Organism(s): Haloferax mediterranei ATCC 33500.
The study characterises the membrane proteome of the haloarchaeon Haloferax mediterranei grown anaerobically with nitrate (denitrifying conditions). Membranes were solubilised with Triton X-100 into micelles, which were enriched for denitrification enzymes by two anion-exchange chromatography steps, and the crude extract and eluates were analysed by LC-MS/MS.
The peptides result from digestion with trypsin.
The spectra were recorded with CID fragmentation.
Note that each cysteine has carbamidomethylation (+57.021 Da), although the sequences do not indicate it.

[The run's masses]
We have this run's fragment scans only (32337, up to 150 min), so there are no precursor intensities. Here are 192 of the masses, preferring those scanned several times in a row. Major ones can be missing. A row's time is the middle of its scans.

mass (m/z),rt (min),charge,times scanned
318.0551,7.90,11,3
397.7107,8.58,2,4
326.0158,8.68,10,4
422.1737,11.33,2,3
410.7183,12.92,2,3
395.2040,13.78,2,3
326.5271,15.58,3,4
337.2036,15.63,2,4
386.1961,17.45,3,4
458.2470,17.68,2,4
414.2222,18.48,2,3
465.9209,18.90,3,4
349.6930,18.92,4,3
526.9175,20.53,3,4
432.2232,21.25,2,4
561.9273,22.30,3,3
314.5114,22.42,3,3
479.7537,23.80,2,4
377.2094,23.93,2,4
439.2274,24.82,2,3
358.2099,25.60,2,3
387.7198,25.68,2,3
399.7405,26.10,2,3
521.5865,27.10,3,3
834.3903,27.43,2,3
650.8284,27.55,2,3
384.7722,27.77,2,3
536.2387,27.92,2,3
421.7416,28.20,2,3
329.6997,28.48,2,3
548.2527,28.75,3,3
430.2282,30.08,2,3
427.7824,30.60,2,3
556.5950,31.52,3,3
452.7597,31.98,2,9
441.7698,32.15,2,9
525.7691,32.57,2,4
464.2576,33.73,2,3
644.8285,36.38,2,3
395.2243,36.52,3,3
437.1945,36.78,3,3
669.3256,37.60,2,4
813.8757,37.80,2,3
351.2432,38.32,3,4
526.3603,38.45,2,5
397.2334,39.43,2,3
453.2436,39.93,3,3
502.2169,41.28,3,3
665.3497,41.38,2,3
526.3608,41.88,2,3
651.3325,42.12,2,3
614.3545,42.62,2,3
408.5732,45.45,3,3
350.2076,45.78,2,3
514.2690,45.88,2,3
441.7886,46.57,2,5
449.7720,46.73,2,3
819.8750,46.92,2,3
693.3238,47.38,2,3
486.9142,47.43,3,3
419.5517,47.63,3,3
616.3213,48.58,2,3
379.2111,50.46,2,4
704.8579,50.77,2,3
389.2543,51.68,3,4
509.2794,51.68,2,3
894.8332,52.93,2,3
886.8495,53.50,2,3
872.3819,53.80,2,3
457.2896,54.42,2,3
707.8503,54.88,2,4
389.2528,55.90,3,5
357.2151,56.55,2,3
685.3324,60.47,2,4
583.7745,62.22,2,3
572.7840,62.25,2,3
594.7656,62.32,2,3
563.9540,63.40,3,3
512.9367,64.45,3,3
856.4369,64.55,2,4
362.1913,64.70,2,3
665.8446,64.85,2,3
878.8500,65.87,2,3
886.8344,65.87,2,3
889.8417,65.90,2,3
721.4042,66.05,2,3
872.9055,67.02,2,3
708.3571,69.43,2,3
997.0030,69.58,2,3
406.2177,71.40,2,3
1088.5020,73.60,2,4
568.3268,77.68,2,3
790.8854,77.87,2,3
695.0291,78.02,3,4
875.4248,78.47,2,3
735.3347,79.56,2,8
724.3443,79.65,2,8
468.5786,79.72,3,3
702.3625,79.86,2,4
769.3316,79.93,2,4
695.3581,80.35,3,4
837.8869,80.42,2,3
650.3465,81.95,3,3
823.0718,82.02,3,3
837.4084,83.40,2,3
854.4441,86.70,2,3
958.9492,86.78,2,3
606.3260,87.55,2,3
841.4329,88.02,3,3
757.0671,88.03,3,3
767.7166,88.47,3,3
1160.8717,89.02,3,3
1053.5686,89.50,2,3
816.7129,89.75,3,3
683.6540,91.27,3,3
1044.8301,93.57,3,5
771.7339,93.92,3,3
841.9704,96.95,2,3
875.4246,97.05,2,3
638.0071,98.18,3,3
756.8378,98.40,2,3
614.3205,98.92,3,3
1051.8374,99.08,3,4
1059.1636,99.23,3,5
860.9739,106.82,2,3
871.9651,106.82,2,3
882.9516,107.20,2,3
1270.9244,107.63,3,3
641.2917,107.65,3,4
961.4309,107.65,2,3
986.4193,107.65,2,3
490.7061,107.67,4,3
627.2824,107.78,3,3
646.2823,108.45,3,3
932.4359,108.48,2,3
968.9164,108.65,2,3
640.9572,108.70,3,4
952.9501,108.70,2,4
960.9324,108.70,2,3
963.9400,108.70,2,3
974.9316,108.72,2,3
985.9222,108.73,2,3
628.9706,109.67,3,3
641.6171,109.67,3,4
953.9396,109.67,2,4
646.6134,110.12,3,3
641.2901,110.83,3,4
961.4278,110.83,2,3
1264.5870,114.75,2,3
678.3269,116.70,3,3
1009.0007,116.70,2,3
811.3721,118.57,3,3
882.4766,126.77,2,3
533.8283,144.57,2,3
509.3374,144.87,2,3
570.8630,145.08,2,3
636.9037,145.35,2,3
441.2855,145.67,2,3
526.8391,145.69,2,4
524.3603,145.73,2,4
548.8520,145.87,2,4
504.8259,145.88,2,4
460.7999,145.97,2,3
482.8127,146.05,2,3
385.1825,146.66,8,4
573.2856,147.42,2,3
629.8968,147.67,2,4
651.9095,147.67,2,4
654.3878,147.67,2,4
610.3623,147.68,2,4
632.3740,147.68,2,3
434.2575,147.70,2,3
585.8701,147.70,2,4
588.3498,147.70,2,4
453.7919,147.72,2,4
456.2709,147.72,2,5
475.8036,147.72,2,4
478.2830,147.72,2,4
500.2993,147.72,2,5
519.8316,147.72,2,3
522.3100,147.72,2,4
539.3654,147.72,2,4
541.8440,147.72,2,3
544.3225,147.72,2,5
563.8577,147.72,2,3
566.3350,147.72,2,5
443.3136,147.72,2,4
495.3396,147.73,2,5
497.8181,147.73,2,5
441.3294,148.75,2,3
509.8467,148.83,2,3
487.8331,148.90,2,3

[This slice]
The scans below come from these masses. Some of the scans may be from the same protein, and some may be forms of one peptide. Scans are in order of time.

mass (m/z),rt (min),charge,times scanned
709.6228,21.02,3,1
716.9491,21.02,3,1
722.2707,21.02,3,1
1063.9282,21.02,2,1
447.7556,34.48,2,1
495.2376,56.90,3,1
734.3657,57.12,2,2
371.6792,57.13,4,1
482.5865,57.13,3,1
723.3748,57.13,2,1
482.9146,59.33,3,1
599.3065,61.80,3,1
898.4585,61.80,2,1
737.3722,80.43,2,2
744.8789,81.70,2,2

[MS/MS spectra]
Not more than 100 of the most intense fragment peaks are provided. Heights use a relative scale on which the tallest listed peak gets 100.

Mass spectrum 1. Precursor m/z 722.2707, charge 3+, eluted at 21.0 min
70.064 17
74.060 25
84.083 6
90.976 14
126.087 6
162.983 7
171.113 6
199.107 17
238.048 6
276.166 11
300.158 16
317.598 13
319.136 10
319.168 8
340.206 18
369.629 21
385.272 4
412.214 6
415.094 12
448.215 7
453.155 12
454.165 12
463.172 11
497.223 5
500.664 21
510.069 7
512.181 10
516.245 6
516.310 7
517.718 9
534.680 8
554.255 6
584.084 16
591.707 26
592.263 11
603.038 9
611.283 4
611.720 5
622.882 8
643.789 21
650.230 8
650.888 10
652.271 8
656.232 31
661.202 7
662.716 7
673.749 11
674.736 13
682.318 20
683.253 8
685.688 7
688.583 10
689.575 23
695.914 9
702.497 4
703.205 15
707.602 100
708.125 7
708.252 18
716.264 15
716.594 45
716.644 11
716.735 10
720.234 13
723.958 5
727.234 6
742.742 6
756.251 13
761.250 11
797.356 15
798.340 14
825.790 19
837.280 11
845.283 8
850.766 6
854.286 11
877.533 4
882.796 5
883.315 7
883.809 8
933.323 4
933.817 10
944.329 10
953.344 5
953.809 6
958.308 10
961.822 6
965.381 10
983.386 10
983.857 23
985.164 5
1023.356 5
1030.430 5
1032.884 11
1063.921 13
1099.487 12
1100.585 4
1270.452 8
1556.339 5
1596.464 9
Explained peaks: 716.594: prec-NH3³⁺, 74.060: a1, 983.857: y22²⁺, 682.318: y6, 825.790: y18²⁺, 199.107: b2, 70.064: imm P, 300.158: b3, 797.356: y7, 716.264: prec-H2O³⁺, 854.286: y19²⁺, 965.381: y9-H2O, 319.168: y3, 845.283: y19-H2O²⁺, 448.215: y4, 171.113: a2, 554.255: b7-H2O, 1023.356: y23-H2O²⁺, 882.796: y20²⁺, 933.323: y21²⁺, 611.283: y5
Suggested sequence: TPTTGGGGGGGGGDDADDAYESGR + a calcium ion in place of two protons (+37.947 Da) (site open)
Match probability: 0.40
Protein: Uncharacterized protein (HFX_2220, I3R6P9), if the peptide is right

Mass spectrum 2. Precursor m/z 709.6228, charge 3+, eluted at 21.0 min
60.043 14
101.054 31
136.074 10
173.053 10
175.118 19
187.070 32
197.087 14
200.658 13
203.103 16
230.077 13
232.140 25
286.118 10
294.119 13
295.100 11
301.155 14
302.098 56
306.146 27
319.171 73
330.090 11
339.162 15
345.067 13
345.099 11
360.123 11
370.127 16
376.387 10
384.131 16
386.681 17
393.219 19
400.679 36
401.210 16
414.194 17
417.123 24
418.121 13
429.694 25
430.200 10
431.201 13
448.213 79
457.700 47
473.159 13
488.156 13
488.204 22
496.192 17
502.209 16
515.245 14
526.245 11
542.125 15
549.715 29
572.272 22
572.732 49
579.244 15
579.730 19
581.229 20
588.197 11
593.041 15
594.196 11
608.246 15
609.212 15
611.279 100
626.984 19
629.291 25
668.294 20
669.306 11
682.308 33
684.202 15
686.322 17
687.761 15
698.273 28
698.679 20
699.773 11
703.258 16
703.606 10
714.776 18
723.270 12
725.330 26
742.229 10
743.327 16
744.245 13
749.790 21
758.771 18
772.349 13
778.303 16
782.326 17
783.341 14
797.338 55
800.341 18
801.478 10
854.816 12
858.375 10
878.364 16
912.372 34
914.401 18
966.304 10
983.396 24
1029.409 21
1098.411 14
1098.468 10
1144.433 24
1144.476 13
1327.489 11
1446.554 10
Explained peaks: 611.279: y5, 448.213: y4, 319.171: y3, 302.098: internal DDA, 797.338: y7, 912.372: y8, 682.308: y6, 187.070: internal DA, 549.715: y10²⁺, 306.146: y5²⁺, 725.330: b10-H2O, 629.291: b8, 232.140: y2, 983.396: y9, 417.123: internal DDAD, 1144.433: b15, 572.272: b7, 749.790: y16²⁺, 1029.409: b14, 668.294: b9-H2O, 175.118: y1, 914.401: b13, 800.341: b11, 414.194: internal PTTGG, 686.322: b9, 203.103: internal TT, 401.210: b4, 743.327: b10, 778.303: y17²⁺, 60.043: imm S, 515.245: b6, 230.077: internal GGD, 854.816: y20-H2O²⁺, 1327.489: y13, 703.606: prec-H2O³⁺, 173.053: internal GD, 136.074: imm Y, 430.200: y4-H2O
Suggested sequence: TPTTGGGGGGGGGDDADDAYESGR
Match probability: 0.98
Protein: Uncharacterized protein (HFX_2220, I3R6P9)

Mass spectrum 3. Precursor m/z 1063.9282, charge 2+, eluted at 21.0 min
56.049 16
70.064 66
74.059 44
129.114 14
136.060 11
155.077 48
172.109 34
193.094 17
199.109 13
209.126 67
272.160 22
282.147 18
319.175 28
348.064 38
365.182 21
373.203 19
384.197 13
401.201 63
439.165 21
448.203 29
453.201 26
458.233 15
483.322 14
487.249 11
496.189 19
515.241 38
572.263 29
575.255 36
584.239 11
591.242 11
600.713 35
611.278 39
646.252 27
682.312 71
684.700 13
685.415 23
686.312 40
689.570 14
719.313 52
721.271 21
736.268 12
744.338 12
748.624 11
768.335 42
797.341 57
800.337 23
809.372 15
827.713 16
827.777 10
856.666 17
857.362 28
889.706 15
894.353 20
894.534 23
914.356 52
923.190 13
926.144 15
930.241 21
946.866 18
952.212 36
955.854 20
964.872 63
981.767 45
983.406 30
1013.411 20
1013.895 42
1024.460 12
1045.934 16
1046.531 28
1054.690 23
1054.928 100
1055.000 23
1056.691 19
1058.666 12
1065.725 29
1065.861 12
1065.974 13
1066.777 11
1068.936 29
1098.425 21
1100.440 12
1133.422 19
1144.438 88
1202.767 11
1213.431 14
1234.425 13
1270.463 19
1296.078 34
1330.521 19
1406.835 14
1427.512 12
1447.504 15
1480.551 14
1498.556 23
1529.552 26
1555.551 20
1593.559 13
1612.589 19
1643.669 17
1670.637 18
Same neutral mass as scan 2, in a different charge state and at about the same time. The peaks in common include that scan's b7, b9, b15, y3, y5, y6, y7 and y9.
Explained peaks: 1054.928: prec-H2O²⁺, 1144.438: b15, 682.312: y6, 70.064: imm P, 964.872: y22²⁺, 401.201: b4, 797.341: y7, 914.356: y21²⁺, 74.059: a1, 686.312: b9, 611.278: y5, 515.241: b6, 983.406: y9, 572.263: b7, 319.175: y3, 857.362: b12, 1498.556: y16, 272.160: a3, 1098.425: y10, 721.271: y15²⁺, 1013.411: y23²⁺, 955.854: y22-H2O²⁺, 894.353: y8-H2O, 1270.463: y12, 1330.521: b17, 1612.589: y18, 282.147: b3-H2O, 458.233: b5, 129.114: imm R, 1480.551: y16-H2O, 199.109: b2, 1427.512: b18-H2O, 487.249: a6
Suggested sequence: TPTTGGGGGGGGGDDADDAYESGR
Match probability: 0.99
Protein: Uncharacterized protein (HFX_2220, I3R6P9)

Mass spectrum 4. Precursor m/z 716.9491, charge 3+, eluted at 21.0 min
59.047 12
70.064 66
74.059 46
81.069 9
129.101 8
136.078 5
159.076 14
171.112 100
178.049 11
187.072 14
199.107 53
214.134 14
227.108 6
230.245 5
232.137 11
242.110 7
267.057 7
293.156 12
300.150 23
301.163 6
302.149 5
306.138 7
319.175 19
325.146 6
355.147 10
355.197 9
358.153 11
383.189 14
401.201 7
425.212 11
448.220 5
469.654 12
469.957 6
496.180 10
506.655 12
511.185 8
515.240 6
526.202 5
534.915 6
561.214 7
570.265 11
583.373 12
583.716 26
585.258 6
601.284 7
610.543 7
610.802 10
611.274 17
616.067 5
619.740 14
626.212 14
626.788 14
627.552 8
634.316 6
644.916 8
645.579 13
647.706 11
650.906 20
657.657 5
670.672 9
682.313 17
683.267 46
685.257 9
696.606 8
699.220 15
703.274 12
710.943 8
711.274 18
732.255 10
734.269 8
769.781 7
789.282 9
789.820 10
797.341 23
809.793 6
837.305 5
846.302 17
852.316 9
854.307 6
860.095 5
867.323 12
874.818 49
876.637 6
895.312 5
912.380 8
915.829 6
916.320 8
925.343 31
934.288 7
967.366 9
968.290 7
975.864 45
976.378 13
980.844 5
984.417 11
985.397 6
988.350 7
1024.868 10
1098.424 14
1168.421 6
Against scan 2, this peptide measures about 21.98 Da heavier. The peaks in common include that scan's y2, y3, y4, y5, y5²⁺, y6, y7 and y8. Shifted by that mass, divided by the ion's charge: scan 2's y17²⁺ to 789.282.
Explained peaks: 171.112: a2, 70.064: imm P, 199.107: b2, 874.818: y20²⁺, 74.059: a1, 683.267: y23³⁺, 975.864: y22²⁺, 925.343: y21²⁺, 797.341: y7, 300.150: b3, 319.175: y3, 711.274: prec-NH3³⁺, 682.313: y6, 846.302: y19²⁺, 611.274: y5, 159.076: internal TG, 1098.424: y10, 187.072: internal DA, 383.189: b4-H2O, 232.137: y2, 732.255: y15²⁺, 789.282: y17²⁺, 967.366: y22-NH3²⁺, 710.943: prec-H2O³⁺, 916.320: y21-H2O²⁺, 912.380: y8, 401.201: b4, 306.138: y5²⁺, 301.163: y3-H2O, 515.240: b6, 302.149: y3-NH3, 837.305: y19-H2O²⁺, 136.078: imm Y, 448.220: y4
Suggested sequence: TPTTGGGGGGGGGDDADDAYESGR, carrying a sodium ion in place of a proton (+21.982 Da) at an undetermined site
Match probability: 0.90
Protein: Uncharacterized protein (HFX_2220, I3R6P9)

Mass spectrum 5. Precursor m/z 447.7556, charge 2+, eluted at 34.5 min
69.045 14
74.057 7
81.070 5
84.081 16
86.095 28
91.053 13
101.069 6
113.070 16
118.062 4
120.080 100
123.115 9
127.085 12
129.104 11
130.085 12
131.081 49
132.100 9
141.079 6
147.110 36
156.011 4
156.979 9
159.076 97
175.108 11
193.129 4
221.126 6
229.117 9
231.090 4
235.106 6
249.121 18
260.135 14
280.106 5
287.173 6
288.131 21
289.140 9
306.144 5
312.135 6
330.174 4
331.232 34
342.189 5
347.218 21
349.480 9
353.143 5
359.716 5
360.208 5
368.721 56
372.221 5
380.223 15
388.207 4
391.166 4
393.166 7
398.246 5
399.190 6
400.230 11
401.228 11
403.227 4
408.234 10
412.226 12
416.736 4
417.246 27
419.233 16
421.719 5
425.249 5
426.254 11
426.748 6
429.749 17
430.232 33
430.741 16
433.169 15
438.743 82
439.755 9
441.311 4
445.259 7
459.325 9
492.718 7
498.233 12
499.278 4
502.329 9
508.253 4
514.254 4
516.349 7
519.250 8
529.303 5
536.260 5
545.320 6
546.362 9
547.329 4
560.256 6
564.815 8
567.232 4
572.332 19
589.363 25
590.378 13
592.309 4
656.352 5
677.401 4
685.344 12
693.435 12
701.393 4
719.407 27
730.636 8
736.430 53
Explained peaks: 120.080: imm F, 159.076: b2, 438.743: prec-H2O²⁺, 368.721: y6²⁺, 736.430: y6, 131.081: a2, 147.110: y1, 331.232: y3, 86.095: imm L/I, 719.407: y6-NH3, 589.363: y5, 288.131: b3-H2O, 572.332: y5-NH3, 249.121: internal TF, 84.081: imm K-NH3, 130.085: y1-NH3, 502.329: y4, 235.106: internal FS, 221.126: internal TF-CO, 306.144: b3, 360.208: y6-NH3²⁺, 359.716: y6-H2O²⁺, 330.174: internal SK[+43.0058]A
Suggested sequence: GTFSK[+43.0058]ALK
Match probability: 0.90
Protein: Uncharacterized protein (HFX_2220, I3R6P9)

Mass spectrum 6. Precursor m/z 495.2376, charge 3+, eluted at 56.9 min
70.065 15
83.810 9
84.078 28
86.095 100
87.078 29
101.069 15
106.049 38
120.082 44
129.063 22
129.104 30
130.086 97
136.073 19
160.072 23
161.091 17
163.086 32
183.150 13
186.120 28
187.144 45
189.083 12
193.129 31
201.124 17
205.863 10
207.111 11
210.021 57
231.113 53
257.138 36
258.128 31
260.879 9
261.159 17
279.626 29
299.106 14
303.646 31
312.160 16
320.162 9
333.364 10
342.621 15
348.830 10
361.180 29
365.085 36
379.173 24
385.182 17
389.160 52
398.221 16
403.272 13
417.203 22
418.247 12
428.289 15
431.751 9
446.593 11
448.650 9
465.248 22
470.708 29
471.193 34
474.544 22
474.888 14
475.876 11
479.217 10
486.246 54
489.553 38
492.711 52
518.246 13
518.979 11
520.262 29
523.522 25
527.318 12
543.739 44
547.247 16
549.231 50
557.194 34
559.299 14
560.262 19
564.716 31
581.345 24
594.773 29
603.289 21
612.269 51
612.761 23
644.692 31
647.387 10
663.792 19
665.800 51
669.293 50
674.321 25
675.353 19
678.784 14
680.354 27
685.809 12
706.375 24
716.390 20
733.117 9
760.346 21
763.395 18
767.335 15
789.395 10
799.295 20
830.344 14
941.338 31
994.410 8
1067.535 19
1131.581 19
Explained peaks: 86.095: imm L/I, 130.086: y1-NH3, 389.160: b6-NH3²⁺, 612.269: y10²⁺, 669.293: b11²⁺, 120.082: imm F, 543.739: y9²⁺, 489.553: prec-NH3³⁺, 471.193: b7²⁺, 612.761: b10²⁺, 261.159: b2, 398.221: b3, 70.065: imm P, 428.289: y4, 101.069: imm Q, 685.809: y11²⁺
Suggested sequence: LFHETQFDAPLK, carrying a potassium ion in place of a proton (+37.956 Da) at an undetermined site
Match probability: 0.90
Protein: Uncharacterized protein (HFX_2220, I3R6P9)

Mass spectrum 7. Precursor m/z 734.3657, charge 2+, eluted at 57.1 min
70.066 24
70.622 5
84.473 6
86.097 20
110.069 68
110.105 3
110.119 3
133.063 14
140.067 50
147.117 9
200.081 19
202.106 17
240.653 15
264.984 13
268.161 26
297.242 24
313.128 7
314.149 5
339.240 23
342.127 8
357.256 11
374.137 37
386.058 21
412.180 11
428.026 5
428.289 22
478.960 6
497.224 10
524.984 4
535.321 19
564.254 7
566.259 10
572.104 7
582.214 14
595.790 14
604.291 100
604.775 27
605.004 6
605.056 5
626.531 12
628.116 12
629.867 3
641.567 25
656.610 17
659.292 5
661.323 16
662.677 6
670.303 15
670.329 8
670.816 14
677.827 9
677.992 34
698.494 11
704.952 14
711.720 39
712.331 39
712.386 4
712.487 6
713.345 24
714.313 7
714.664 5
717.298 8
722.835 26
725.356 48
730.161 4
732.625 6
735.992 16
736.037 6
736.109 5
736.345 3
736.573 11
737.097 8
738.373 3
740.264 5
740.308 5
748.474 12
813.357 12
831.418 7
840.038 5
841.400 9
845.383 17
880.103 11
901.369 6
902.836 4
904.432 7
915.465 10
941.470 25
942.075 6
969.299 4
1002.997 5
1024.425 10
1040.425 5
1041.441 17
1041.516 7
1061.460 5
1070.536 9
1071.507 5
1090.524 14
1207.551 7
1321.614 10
Compared with scan 6, the neutral mass is about 15.97 Da lighter. The peaks in common include that scan's y4. Moved by the same mass, divided by the ion's charge: that scan's b10²⁺ to 604.775, y10²⁺ to 604.291, y11²⁺ to 677.827.
Explained peaks: 604.291: y10²⁺, 110.069: imm H, 725.356: prec-H2O²⁺, 604.775: b10²⁺, 941.470: y8, 70.066: imm P, 339.240: y3-H2O, 428.289: y4, 86.097: imm L/I, 661.323: b11²⁺, 357.256: y3, 1321.614: b11, 677.827: y11²⁺, 1207.551: y10, 1040.425: b8
Suggested sequence: LFHETQFDAPLK with a sodium ion in place of a proton (+21.982 Da); the site is not settled
Match probability: 0.90
Protein: Uncharacterized protein (HFX_2220, I3R6P9)

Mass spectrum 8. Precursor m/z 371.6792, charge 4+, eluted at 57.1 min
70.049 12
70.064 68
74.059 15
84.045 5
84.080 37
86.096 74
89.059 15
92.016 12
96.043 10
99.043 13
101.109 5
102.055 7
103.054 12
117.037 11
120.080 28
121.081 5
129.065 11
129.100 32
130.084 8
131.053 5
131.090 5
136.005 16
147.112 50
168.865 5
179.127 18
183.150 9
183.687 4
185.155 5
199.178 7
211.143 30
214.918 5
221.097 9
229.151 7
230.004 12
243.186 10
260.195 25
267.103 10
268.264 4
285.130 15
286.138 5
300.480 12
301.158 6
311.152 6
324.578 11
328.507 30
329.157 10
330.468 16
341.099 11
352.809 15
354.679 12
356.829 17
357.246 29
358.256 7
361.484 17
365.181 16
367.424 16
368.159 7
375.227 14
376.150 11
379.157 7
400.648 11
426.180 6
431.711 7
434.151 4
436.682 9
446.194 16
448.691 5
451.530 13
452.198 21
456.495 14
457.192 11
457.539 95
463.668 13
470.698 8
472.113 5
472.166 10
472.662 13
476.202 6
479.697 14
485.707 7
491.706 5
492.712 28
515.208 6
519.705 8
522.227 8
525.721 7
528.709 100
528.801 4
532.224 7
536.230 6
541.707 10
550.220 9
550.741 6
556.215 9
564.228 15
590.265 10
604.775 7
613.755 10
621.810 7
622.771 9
Explained peaks: nothing assigned
Suggested sequence: unassigned

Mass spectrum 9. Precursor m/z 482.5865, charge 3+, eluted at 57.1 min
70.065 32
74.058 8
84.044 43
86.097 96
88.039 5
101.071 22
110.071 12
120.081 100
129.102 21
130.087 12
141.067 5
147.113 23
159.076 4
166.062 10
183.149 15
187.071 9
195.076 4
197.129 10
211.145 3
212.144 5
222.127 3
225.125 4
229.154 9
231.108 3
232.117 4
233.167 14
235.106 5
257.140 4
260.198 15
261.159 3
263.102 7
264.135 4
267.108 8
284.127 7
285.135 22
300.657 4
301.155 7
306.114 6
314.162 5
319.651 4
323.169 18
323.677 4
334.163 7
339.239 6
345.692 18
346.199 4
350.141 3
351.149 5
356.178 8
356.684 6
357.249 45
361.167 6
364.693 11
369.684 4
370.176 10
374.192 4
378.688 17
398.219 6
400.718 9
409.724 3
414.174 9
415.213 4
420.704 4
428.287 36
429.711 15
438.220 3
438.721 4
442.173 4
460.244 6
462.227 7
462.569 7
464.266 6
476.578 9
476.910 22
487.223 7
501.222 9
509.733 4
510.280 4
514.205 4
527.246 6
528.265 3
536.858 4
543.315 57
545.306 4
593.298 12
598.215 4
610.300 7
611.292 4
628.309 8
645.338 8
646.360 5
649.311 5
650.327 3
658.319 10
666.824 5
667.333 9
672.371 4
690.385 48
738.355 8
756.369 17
Compared with scan 7, the neutral mass is about 21.98 Da lighter. Shared peaks include that scan's y3 and y4. Moved by the same mass, divided by the ion's charge: that scan's b11²⁺ to 650.327, y10²⁺ to 593.298, y11²⁺ to 666.824.
Explained peaks: 120.081: imm F, 86.097: imm L/I, 543.315: y5, 690.385: y6, 357.249: y3, 84.044: imm E-H2O, 428.287: y4, 70.065: imm P, 147.113: y1, 285.135: internal FH, 476.910: prec-NH3³⁺, 101.071: imm Q, 129.102: y1-H2O, 345.692: y6²⁺, 378.688: b6²⁺, 756.369: b6, 183.149: internal PL-CO, 260.198: y2, 233.167: a2, 130.087: y1-NH3, 593.298: y10²⁺, 110.071: imm H, 658.319: y11-NH3²⁺, 370.176: b6-NH3²⁺, 476.578: prec-H2O³⁺, 501.222: b8-NH3²⁺, 187.071: internal DA, 400.718: y7-H2O²⁺, 738.355: b6-H2O, 267.108: internal HE, 628.309: b5, 610.300: b5-H2O, 263.102: internal FD, 339.239: y3-H2O, 398.219: b3, 460.244: y8²⁺, 88.039: imm D, 666.824: y11²⁺, 235.106: internal FD-CO, 509.733: b8²⁺, 257.140: internal FH-CO, 369.684: b6-H2O²⁺, 672.371: y6-H2O, 264.135: b4²⁺, 159.076: internal DA-CO, 650.327: b11²⁺, 211.145: internal PL, 261.159: b2, 409.724: y7²⁺
Suggested sequence: LFHETQFDAPLK
Match probability: 0.99
Protein: Uncharacterized protein (HFX_2220, I3R6P9)

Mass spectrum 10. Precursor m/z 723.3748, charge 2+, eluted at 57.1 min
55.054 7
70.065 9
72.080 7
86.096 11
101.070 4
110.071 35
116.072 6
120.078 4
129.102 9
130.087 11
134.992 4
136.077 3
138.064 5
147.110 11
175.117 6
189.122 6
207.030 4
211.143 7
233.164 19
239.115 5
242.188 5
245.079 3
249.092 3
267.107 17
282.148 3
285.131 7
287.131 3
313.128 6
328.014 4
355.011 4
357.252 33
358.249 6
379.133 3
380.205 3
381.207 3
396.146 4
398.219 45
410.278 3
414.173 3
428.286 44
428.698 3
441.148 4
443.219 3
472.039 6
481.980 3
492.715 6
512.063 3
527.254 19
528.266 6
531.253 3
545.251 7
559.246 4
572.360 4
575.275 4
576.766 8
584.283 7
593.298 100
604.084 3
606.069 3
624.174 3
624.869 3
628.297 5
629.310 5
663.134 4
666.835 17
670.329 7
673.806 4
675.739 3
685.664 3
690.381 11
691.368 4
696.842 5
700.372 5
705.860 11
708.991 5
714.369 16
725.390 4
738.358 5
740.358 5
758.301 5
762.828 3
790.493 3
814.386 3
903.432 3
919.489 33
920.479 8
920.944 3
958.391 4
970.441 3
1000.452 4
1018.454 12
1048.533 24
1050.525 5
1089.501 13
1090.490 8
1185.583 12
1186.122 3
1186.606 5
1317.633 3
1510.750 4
The same neutral mass as scan 9, at another charge and at about the same time. The peaks in common include that scan's b3, b5, y3, y4, y6, y10²⁺ and y11²⁺.
Explained peaks: 593.298: y10²⁺, 398.219: b3, 428.286: y4, 110.071: imm H, 919.489: y8, 357.252: y3, 1048.533: y9, 527.254: b4, 233.164: a2, 267.107: internal HE, 666.835: y11²⁺, 714.369: prec-H2O²⁺, 1089.501: b9, 1185.583: y10, 1018.454: b8, 86.096: imm L/I, 690.381: y6, 130.087: y1-NH3, 129.102: y1-H2O, 70.065: imm P, 545.251: b9²⁺, 211.143: internal PL, 584.283: y10-H2O²⁺, 239.115: internal HE-CO, 628.297: b5, 242.188: y2-H2O, 738.358: b6-H2O, 1000.452: b8-H2O, 120.078: imm F, 101.070: imm Q, 410.278: y4-H2O, 443.219: b7-H2O²⁺, 903.432: b7, 380.205: b3-H2O
Suggested sequence: LFHETQFDAPLK
Match probability: 0.99
Protein: Uncharacterized protein (HFX_2220, I3R6P9)

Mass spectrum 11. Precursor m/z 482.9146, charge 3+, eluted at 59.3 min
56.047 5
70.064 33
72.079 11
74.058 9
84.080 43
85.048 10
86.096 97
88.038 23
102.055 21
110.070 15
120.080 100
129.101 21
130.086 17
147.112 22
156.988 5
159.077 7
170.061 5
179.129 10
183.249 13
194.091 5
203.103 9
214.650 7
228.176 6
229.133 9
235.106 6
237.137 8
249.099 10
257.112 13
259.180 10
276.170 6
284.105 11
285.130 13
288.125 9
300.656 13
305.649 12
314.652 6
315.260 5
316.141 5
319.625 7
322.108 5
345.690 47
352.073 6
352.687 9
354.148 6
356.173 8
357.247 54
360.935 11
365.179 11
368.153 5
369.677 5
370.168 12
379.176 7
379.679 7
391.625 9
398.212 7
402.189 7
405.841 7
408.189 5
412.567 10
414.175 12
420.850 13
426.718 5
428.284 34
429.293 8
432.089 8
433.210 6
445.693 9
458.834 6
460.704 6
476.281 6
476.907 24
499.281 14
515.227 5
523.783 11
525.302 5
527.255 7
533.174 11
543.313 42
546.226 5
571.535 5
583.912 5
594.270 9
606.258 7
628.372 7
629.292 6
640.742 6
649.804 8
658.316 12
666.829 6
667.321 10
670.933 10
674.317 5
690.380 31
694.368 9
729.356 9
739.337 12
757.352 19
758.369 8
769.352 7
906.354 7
Compared with scan 9, the neutral mass is about 0.98 Da heavier. The peaks in common include scan 9's b3, y1, y3, y4, y5, y6 and y6²⁺. Moved by the same mass, divided by the ion's charge: scan 9's b6 to 757.352, b6²⁺ to 379.176, y11²⁺ to 667.321.
Explained peaks: 120.080: imm F, 86.096: imm L/I, 357.247: y3, 345.690: y6²⁺, 84.080: imm K-NH3, 543.313: y5, 428.284: y4, 70.064: imm P, 690.380: y6, 476.907: prec-H2O³⁺, 88.038: imm D, 147.112: y1, 102.055: imm E, 129.101: y1-H2O, 757.352: b6, 130.086: y1-NH3, 110.070: imm H, 285.130: internal FH, 658.316: y11-H2O²⁺, 414.175: internal FHE, 739.337: b6-H2O, 370.168: b6-H2O²⁺, 305.649: b5-H2O²⁺, 667.321: y11²⁺, 179.129: y3²⁺, 594.270: b10²⁺, 729.356: a6, 74.058: y1²⁺, 214.650: y4²⁺, 527.255: b4, 398.212: b3, 379.176: b6²⁺, 314.652: b5²⁺, 368.153: internal HET, 525.302: y5-H2O
Suggested sequence: LFHETQ[+0.9840]FDAPLK
Match probability: 0.90
Protein: Uncharacterized protein (HFX_2220, I3R6P9)

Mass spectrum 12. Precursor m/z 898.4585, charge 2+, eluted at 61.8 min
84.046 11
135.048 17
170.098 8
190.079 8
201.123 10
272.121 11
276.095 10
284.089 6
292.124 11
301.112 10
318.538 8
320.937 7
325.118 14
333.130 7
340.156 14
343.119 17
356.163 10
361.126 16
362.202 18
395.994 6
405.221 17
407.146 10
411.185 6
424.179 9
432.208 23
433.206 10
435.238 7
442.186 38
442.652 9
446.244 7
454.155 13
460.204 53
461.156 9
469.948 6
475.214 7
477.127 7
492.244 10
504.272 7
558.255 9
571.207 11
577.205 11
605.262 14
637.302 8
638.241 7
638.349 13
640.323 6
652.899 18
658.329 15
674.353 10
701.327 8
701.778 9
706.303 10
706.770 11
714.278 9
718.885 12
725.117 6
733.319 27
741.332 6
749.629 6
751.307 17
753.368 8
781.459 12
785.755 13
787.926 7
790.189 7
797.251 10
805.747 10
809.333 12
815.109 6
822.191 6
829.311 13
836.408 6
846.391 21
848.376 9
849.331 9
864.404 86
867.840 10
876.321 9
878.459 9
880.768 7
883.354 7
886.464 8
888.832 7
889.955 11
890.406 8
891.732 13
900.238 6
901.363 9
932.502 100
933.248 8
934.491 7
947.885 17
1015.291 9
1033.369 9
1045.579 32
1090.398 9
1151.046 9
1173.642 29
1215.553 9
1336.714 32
Explained peaks: 932.502: y10, 864.404: b8, 460.204: b5, 442.186: b5-H2O, 1045.579: y11, 1336.714: y13, 1173.642: y12, 733.319: b7-H2O, 432.208: a5, 846.391: b8-H2O, 362.202: y4, 343.119: b4-H2O, 605.262: b6-H2O, 889.955: prec-NH3²⁺, 201.123: y2-NH3, 492.244: internal TVYQ, 836.408: a8
Suggested sequence: N[+0.9840]GSTVYQIPSTTIASGAK
Match probability: 0.90
Protein: Uncharacterized protein (HFX_2220, I3R6P9)

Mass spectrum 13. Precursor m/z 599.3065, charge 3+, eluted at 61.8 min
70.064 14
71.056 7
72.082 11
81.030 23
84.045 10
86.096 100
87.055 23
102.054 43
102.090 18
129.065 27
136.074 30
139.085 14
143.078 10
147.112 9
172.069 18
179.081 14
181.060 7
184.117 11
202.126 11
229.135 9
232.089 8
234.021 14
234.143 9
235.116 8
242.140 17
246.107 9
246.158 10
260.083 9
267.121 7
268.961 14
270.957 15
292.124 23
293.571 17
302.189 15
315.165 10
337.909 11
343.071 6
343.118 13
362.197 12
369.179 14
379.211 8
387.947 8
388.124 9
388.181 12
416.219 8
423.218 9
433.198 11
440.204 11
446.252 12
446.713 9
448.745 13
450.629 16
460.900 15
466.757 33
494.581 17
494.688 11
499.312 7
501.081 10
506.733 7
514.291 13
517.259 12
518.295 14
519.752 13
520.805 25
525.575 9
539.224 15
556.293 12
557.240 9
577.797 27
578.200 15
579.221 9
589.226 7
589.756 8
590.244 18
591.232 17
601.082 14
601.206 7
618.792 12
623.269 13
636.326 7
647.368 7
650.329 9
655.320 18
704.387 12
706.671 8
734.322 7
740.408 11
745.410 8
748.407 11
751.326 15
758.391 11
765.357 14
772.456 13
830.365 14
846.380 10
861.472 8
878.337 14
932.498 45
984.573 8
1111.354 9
Explained peaks: 86.096: imm L/I, 932.498: y10, 466.757: y10²⁺, 136.074: imm Y, 751.326: b7, 70.064: imm P, 514.291: y11-H2O²⁺, 343.118: b4-H2O, 623.269: b6, 362.197: y4, 72.082: imm V, 748.407: y8, 846.380: b8-H2O, 84.045: imm Q-NH3, 147.112: y1, 246.107: internal GST, 260.083: b3, 232.089: a3, 416.219: y5-NH3, 647.368: y7
Suggested sequence: N[+0.9840]GSTVYQIPSTTIASGAK
Match probability: 0.60
Protein: Uncharacterized protein (HFX_2220, I3R6P9), if the peptide is right

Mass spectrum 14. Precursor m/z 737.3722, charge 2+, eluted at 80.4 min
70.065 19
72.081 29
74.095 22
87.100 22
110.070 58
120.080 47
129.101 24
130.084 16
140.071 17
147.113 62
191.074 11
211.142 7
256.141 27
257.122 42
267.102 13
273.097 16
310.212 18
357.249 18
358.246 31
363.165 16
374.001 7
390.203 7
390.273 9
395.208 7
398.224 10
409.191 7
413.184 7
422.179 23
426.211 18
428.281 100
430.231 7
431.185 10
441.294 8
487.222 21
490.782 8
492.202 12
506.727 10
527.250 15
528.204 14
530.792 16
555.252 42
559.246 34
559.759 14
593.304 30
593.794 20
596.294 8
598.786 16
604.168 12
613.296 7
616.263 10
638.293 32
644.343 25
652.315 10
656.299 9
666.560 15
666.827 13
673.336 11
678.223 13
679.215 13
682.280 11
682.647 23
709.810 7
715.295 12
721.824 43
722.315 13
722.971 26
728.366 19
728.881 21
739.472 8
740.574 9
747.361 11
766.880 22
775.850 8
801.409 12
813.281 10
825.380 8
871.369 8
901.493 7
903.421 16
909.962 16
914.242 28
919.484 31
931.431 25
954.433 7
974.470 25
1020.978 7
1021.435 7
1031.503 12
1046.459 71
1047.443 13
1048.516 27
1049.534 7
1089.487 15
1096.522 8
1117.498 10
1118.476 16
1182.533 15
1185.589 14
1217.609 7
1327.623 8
Against scan 9, this peptide measures about 27.99 Da heavier. Recurring here: that scan's y1, y3, y4, y10²⁺ and y11²⁺. Moved by the same mass: scan 9's b3 to 426.211, b5 to 656.299.
Explained peaks: 428.281: y4, 1046.459: b8, 147.113: y1, 110.070: imm H, 120.080: imm F, 555.252: b4, 559.246: b9²⁺, 638.293: b5-H2O, 919.484: y8, 593.304: y10²⁺, 1048.516: y9, 931.431: b7, 129.101: y1-H2O, 70.065: imm P, 728.366: prec-H2O²⁺, 357.249: y3, 426.211: b3, 130.084: y1-NH3, 1089.487: a9, 1185.589: y10, 666.827: y11²⁺, 801.409: y7-NH3, 1031.503: y9-NH3, 1117.498: b9, 398.224: a3, 656.299: b5, 1327.623: b11, 211.142: internal PL, 901.493: y8-H2O
Suggested sequence: [+27.9949]-LFHETQFDAPLK
Match probability: 0.85
Protein: Uncharacterized protein (HFX_2220, I3R6P9)

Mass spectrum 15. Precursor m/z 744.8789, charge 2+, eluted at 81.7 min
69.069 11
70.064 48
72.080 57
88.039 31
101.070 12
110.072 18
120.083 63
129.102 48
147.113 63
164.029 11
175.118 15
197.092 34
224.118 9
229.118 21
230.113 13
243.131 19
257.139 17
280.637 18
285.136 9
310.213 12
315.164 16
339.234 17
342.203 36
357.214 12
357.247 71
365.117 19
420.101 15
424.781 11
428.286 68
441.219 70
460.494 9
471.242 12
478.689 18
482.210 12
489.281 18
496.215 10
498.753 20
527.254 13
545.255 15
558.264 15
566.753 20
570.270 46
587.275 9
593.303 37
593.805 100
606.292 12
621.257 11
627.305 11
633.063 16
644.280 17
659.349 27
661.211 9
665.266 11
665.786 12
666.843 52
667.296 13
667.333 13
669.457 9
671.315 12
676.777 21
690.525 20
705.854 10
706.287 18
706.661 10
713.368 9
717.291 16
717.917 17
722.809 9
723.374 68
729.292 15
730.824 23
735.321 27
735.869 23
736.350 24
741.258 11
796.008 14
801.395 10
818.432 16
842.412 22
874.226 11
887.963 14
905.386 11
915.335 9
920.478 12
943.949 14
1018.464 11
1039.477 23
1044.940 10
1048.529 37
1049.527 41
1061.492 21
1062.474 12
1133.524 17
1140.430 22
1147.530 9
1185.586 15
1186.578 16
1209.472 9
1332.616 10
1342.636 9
Relative to scan 9, the neutral mass is about 43.01 Da heavier. Recurring here: scan 9's y1, y3, y4 and y10²⁺. Shifted by that mass: scan 9's b3 to 441.219, b5 to 671.315.
Explained peaks: 357.247: y3, 441.219: b3, 428.286: y4, 120.083: imm F, 147.113: y1, 666.843: y11²⁺, 70.064: imm P, 129.102: a1, 570.270: b4, 1049.527: y9 isotope, 1048.529: y9, 593.303: y10²⁺, 88.039: imm D, 736.350: prec-NH3²⁺, 735.869: prec-H2O²⁺, 566.753: b9²⁺, 110.072: imm H, 818.432: y7, 1185.586: y10, 101.070: imm Q, 671.315: b5, 496.215: internal HETQ, 1342.636: b11
Suggested sequence: [+43.0058]-LFHETQFDAPLK
Match probability: 0.85
Protein: Uncharacterized protein (HFX_2220, I3R6P9)

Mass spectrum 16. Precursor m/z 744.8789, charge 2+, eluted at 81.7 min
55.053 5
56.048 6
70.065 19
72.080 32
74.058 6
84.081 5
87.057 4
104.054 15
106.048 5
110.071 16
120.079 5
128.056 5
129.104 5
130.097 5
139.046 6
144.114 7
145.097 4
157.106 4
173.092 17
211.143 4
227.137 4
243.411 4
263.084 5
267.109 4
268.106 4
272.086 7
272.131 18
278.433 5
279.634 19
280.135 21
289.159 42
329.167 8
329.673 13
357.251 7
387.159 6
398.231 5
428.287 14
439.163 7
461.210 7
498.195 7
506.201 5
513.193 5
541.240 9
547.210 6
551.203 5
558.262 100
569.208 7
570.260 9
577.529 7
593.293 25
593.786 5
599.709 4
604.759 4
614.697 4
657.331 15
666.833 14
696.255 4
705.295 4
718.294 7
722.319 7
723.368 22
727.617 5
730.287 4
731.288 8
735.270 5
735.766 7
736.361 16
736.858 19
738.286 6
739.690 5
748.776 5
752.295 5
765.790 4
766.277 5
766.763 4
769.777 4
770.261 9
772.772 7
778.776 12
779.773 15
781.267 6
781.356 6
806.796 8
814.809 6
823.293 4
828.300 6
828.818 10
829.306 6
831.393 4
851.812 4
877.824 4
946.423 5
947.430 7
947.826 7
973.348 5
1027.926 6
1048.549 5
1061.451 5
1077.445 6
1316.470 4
Same precursor as scan 15 and at about the same time. Shared peaks include scan 15's b4, y3, y4, y9, y10²⁺ and y11²⁺.
Explained peaks: 593.293: y10²⁺, 70.065: imm P, 736.858: prec-NH3²⁺ isotope, 110.071: imm H, 736.361: prec-NH3²⁺, 428.287: y4, 666.833: y11²⁺, 570.260: b4, 947.430: b7 isotope, 357.251: y3, 74.058: imm T, 781.356: b6-H2O, 946.423: b7, 84.081: imm K-NH3, 120.079: imm F, 1061.451: b8, 1048.549: y9, 129.104: a1
Suggested sequence: [+43.0058]-LFHETQFDAPLK
Match probability: 0.55
Protein: Uncharacterized protein (HFX_2220, I3R6P9), if the peptide is right

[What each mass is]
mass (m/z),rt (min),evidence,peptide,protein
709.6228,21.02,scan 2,TPTTGGGGGGGGGDDADDAYESGR,Uncharacterized protein (I3R6P9)
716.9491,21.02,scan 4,TPTTGGGGGGGGGDDADDAYESGR with a sodium ion in place of a proton (+21.982 Da); the site is not settled,Uncharacterized protein (I3R6P9)
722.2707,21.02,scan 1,"TPTTGGGGGGGGGDDADDAYESGR plus a calcium ion in place of two protons (+37.947 Da), site not determined (only a guess)","Uncharacterized protein (I3R6P9), if the peptide is right"
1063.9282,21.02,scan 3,TPTTGGGGGGGGGDDADDAYESGR,Uncharacterized protein (I3R6P9)
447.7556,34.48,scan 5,GTFSK[+43.0058]ALK,Uncharacterized protein (I3R6P9)
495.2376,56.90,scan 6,"LFHETQFDAPLK, carrying a potassium ion in place of a proton (+37.956 Da) at an undetermined site",Uncharacterized protein (I3R6P9)
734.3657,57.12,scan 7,LFHETQFDAPLK with a sodium ion in place of a proton (+21.982 Da) (unlocalised),Uncharacterized protein (I3R6P9)
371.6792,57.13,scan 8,unassigned,-
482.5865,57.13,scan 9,LFHETQFDAPLK,Uncharacterized protein (I3R6P9)
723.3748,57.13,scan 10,LFHETQFDAPLK,Uncharacterized protein (I3R6P9)
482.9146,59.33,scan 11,LFHETQ[+0.9840]FDAPLK,Uncharacterized protein (I3R6P9)
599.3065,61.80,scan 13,N[+0.9840]GSTVYQIPSTTIASGAK (uncertain),"Uncharacterized protein (I3R6P9), if the peptide is right"
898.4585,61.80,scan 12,N[+0.9840]GSTVYQIPSTTIASGAK,Uncharacterized protein (I3R6P9)
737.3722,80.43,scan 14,[+27.9949]-LFHETQFDAPLK,Uncharacterized protein (I3R6P9)
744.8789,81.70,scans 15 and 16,[+43.0058]-LFHETQFDAPLK,Uncharacterized protein (I3R6P9)

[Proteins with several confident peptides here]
- Scans 2, 3, 4, 5, 6, 7, 9, 10, 11, 12, 14 and 15: 4 peptides of Uncharacterized protein (HFX_2220, I3R6P9). These scans cover residues 1879-1896, 1966-1973 and 2022-2057 of its 2245 residues. Scans 1, 13 and 16 may belong here too.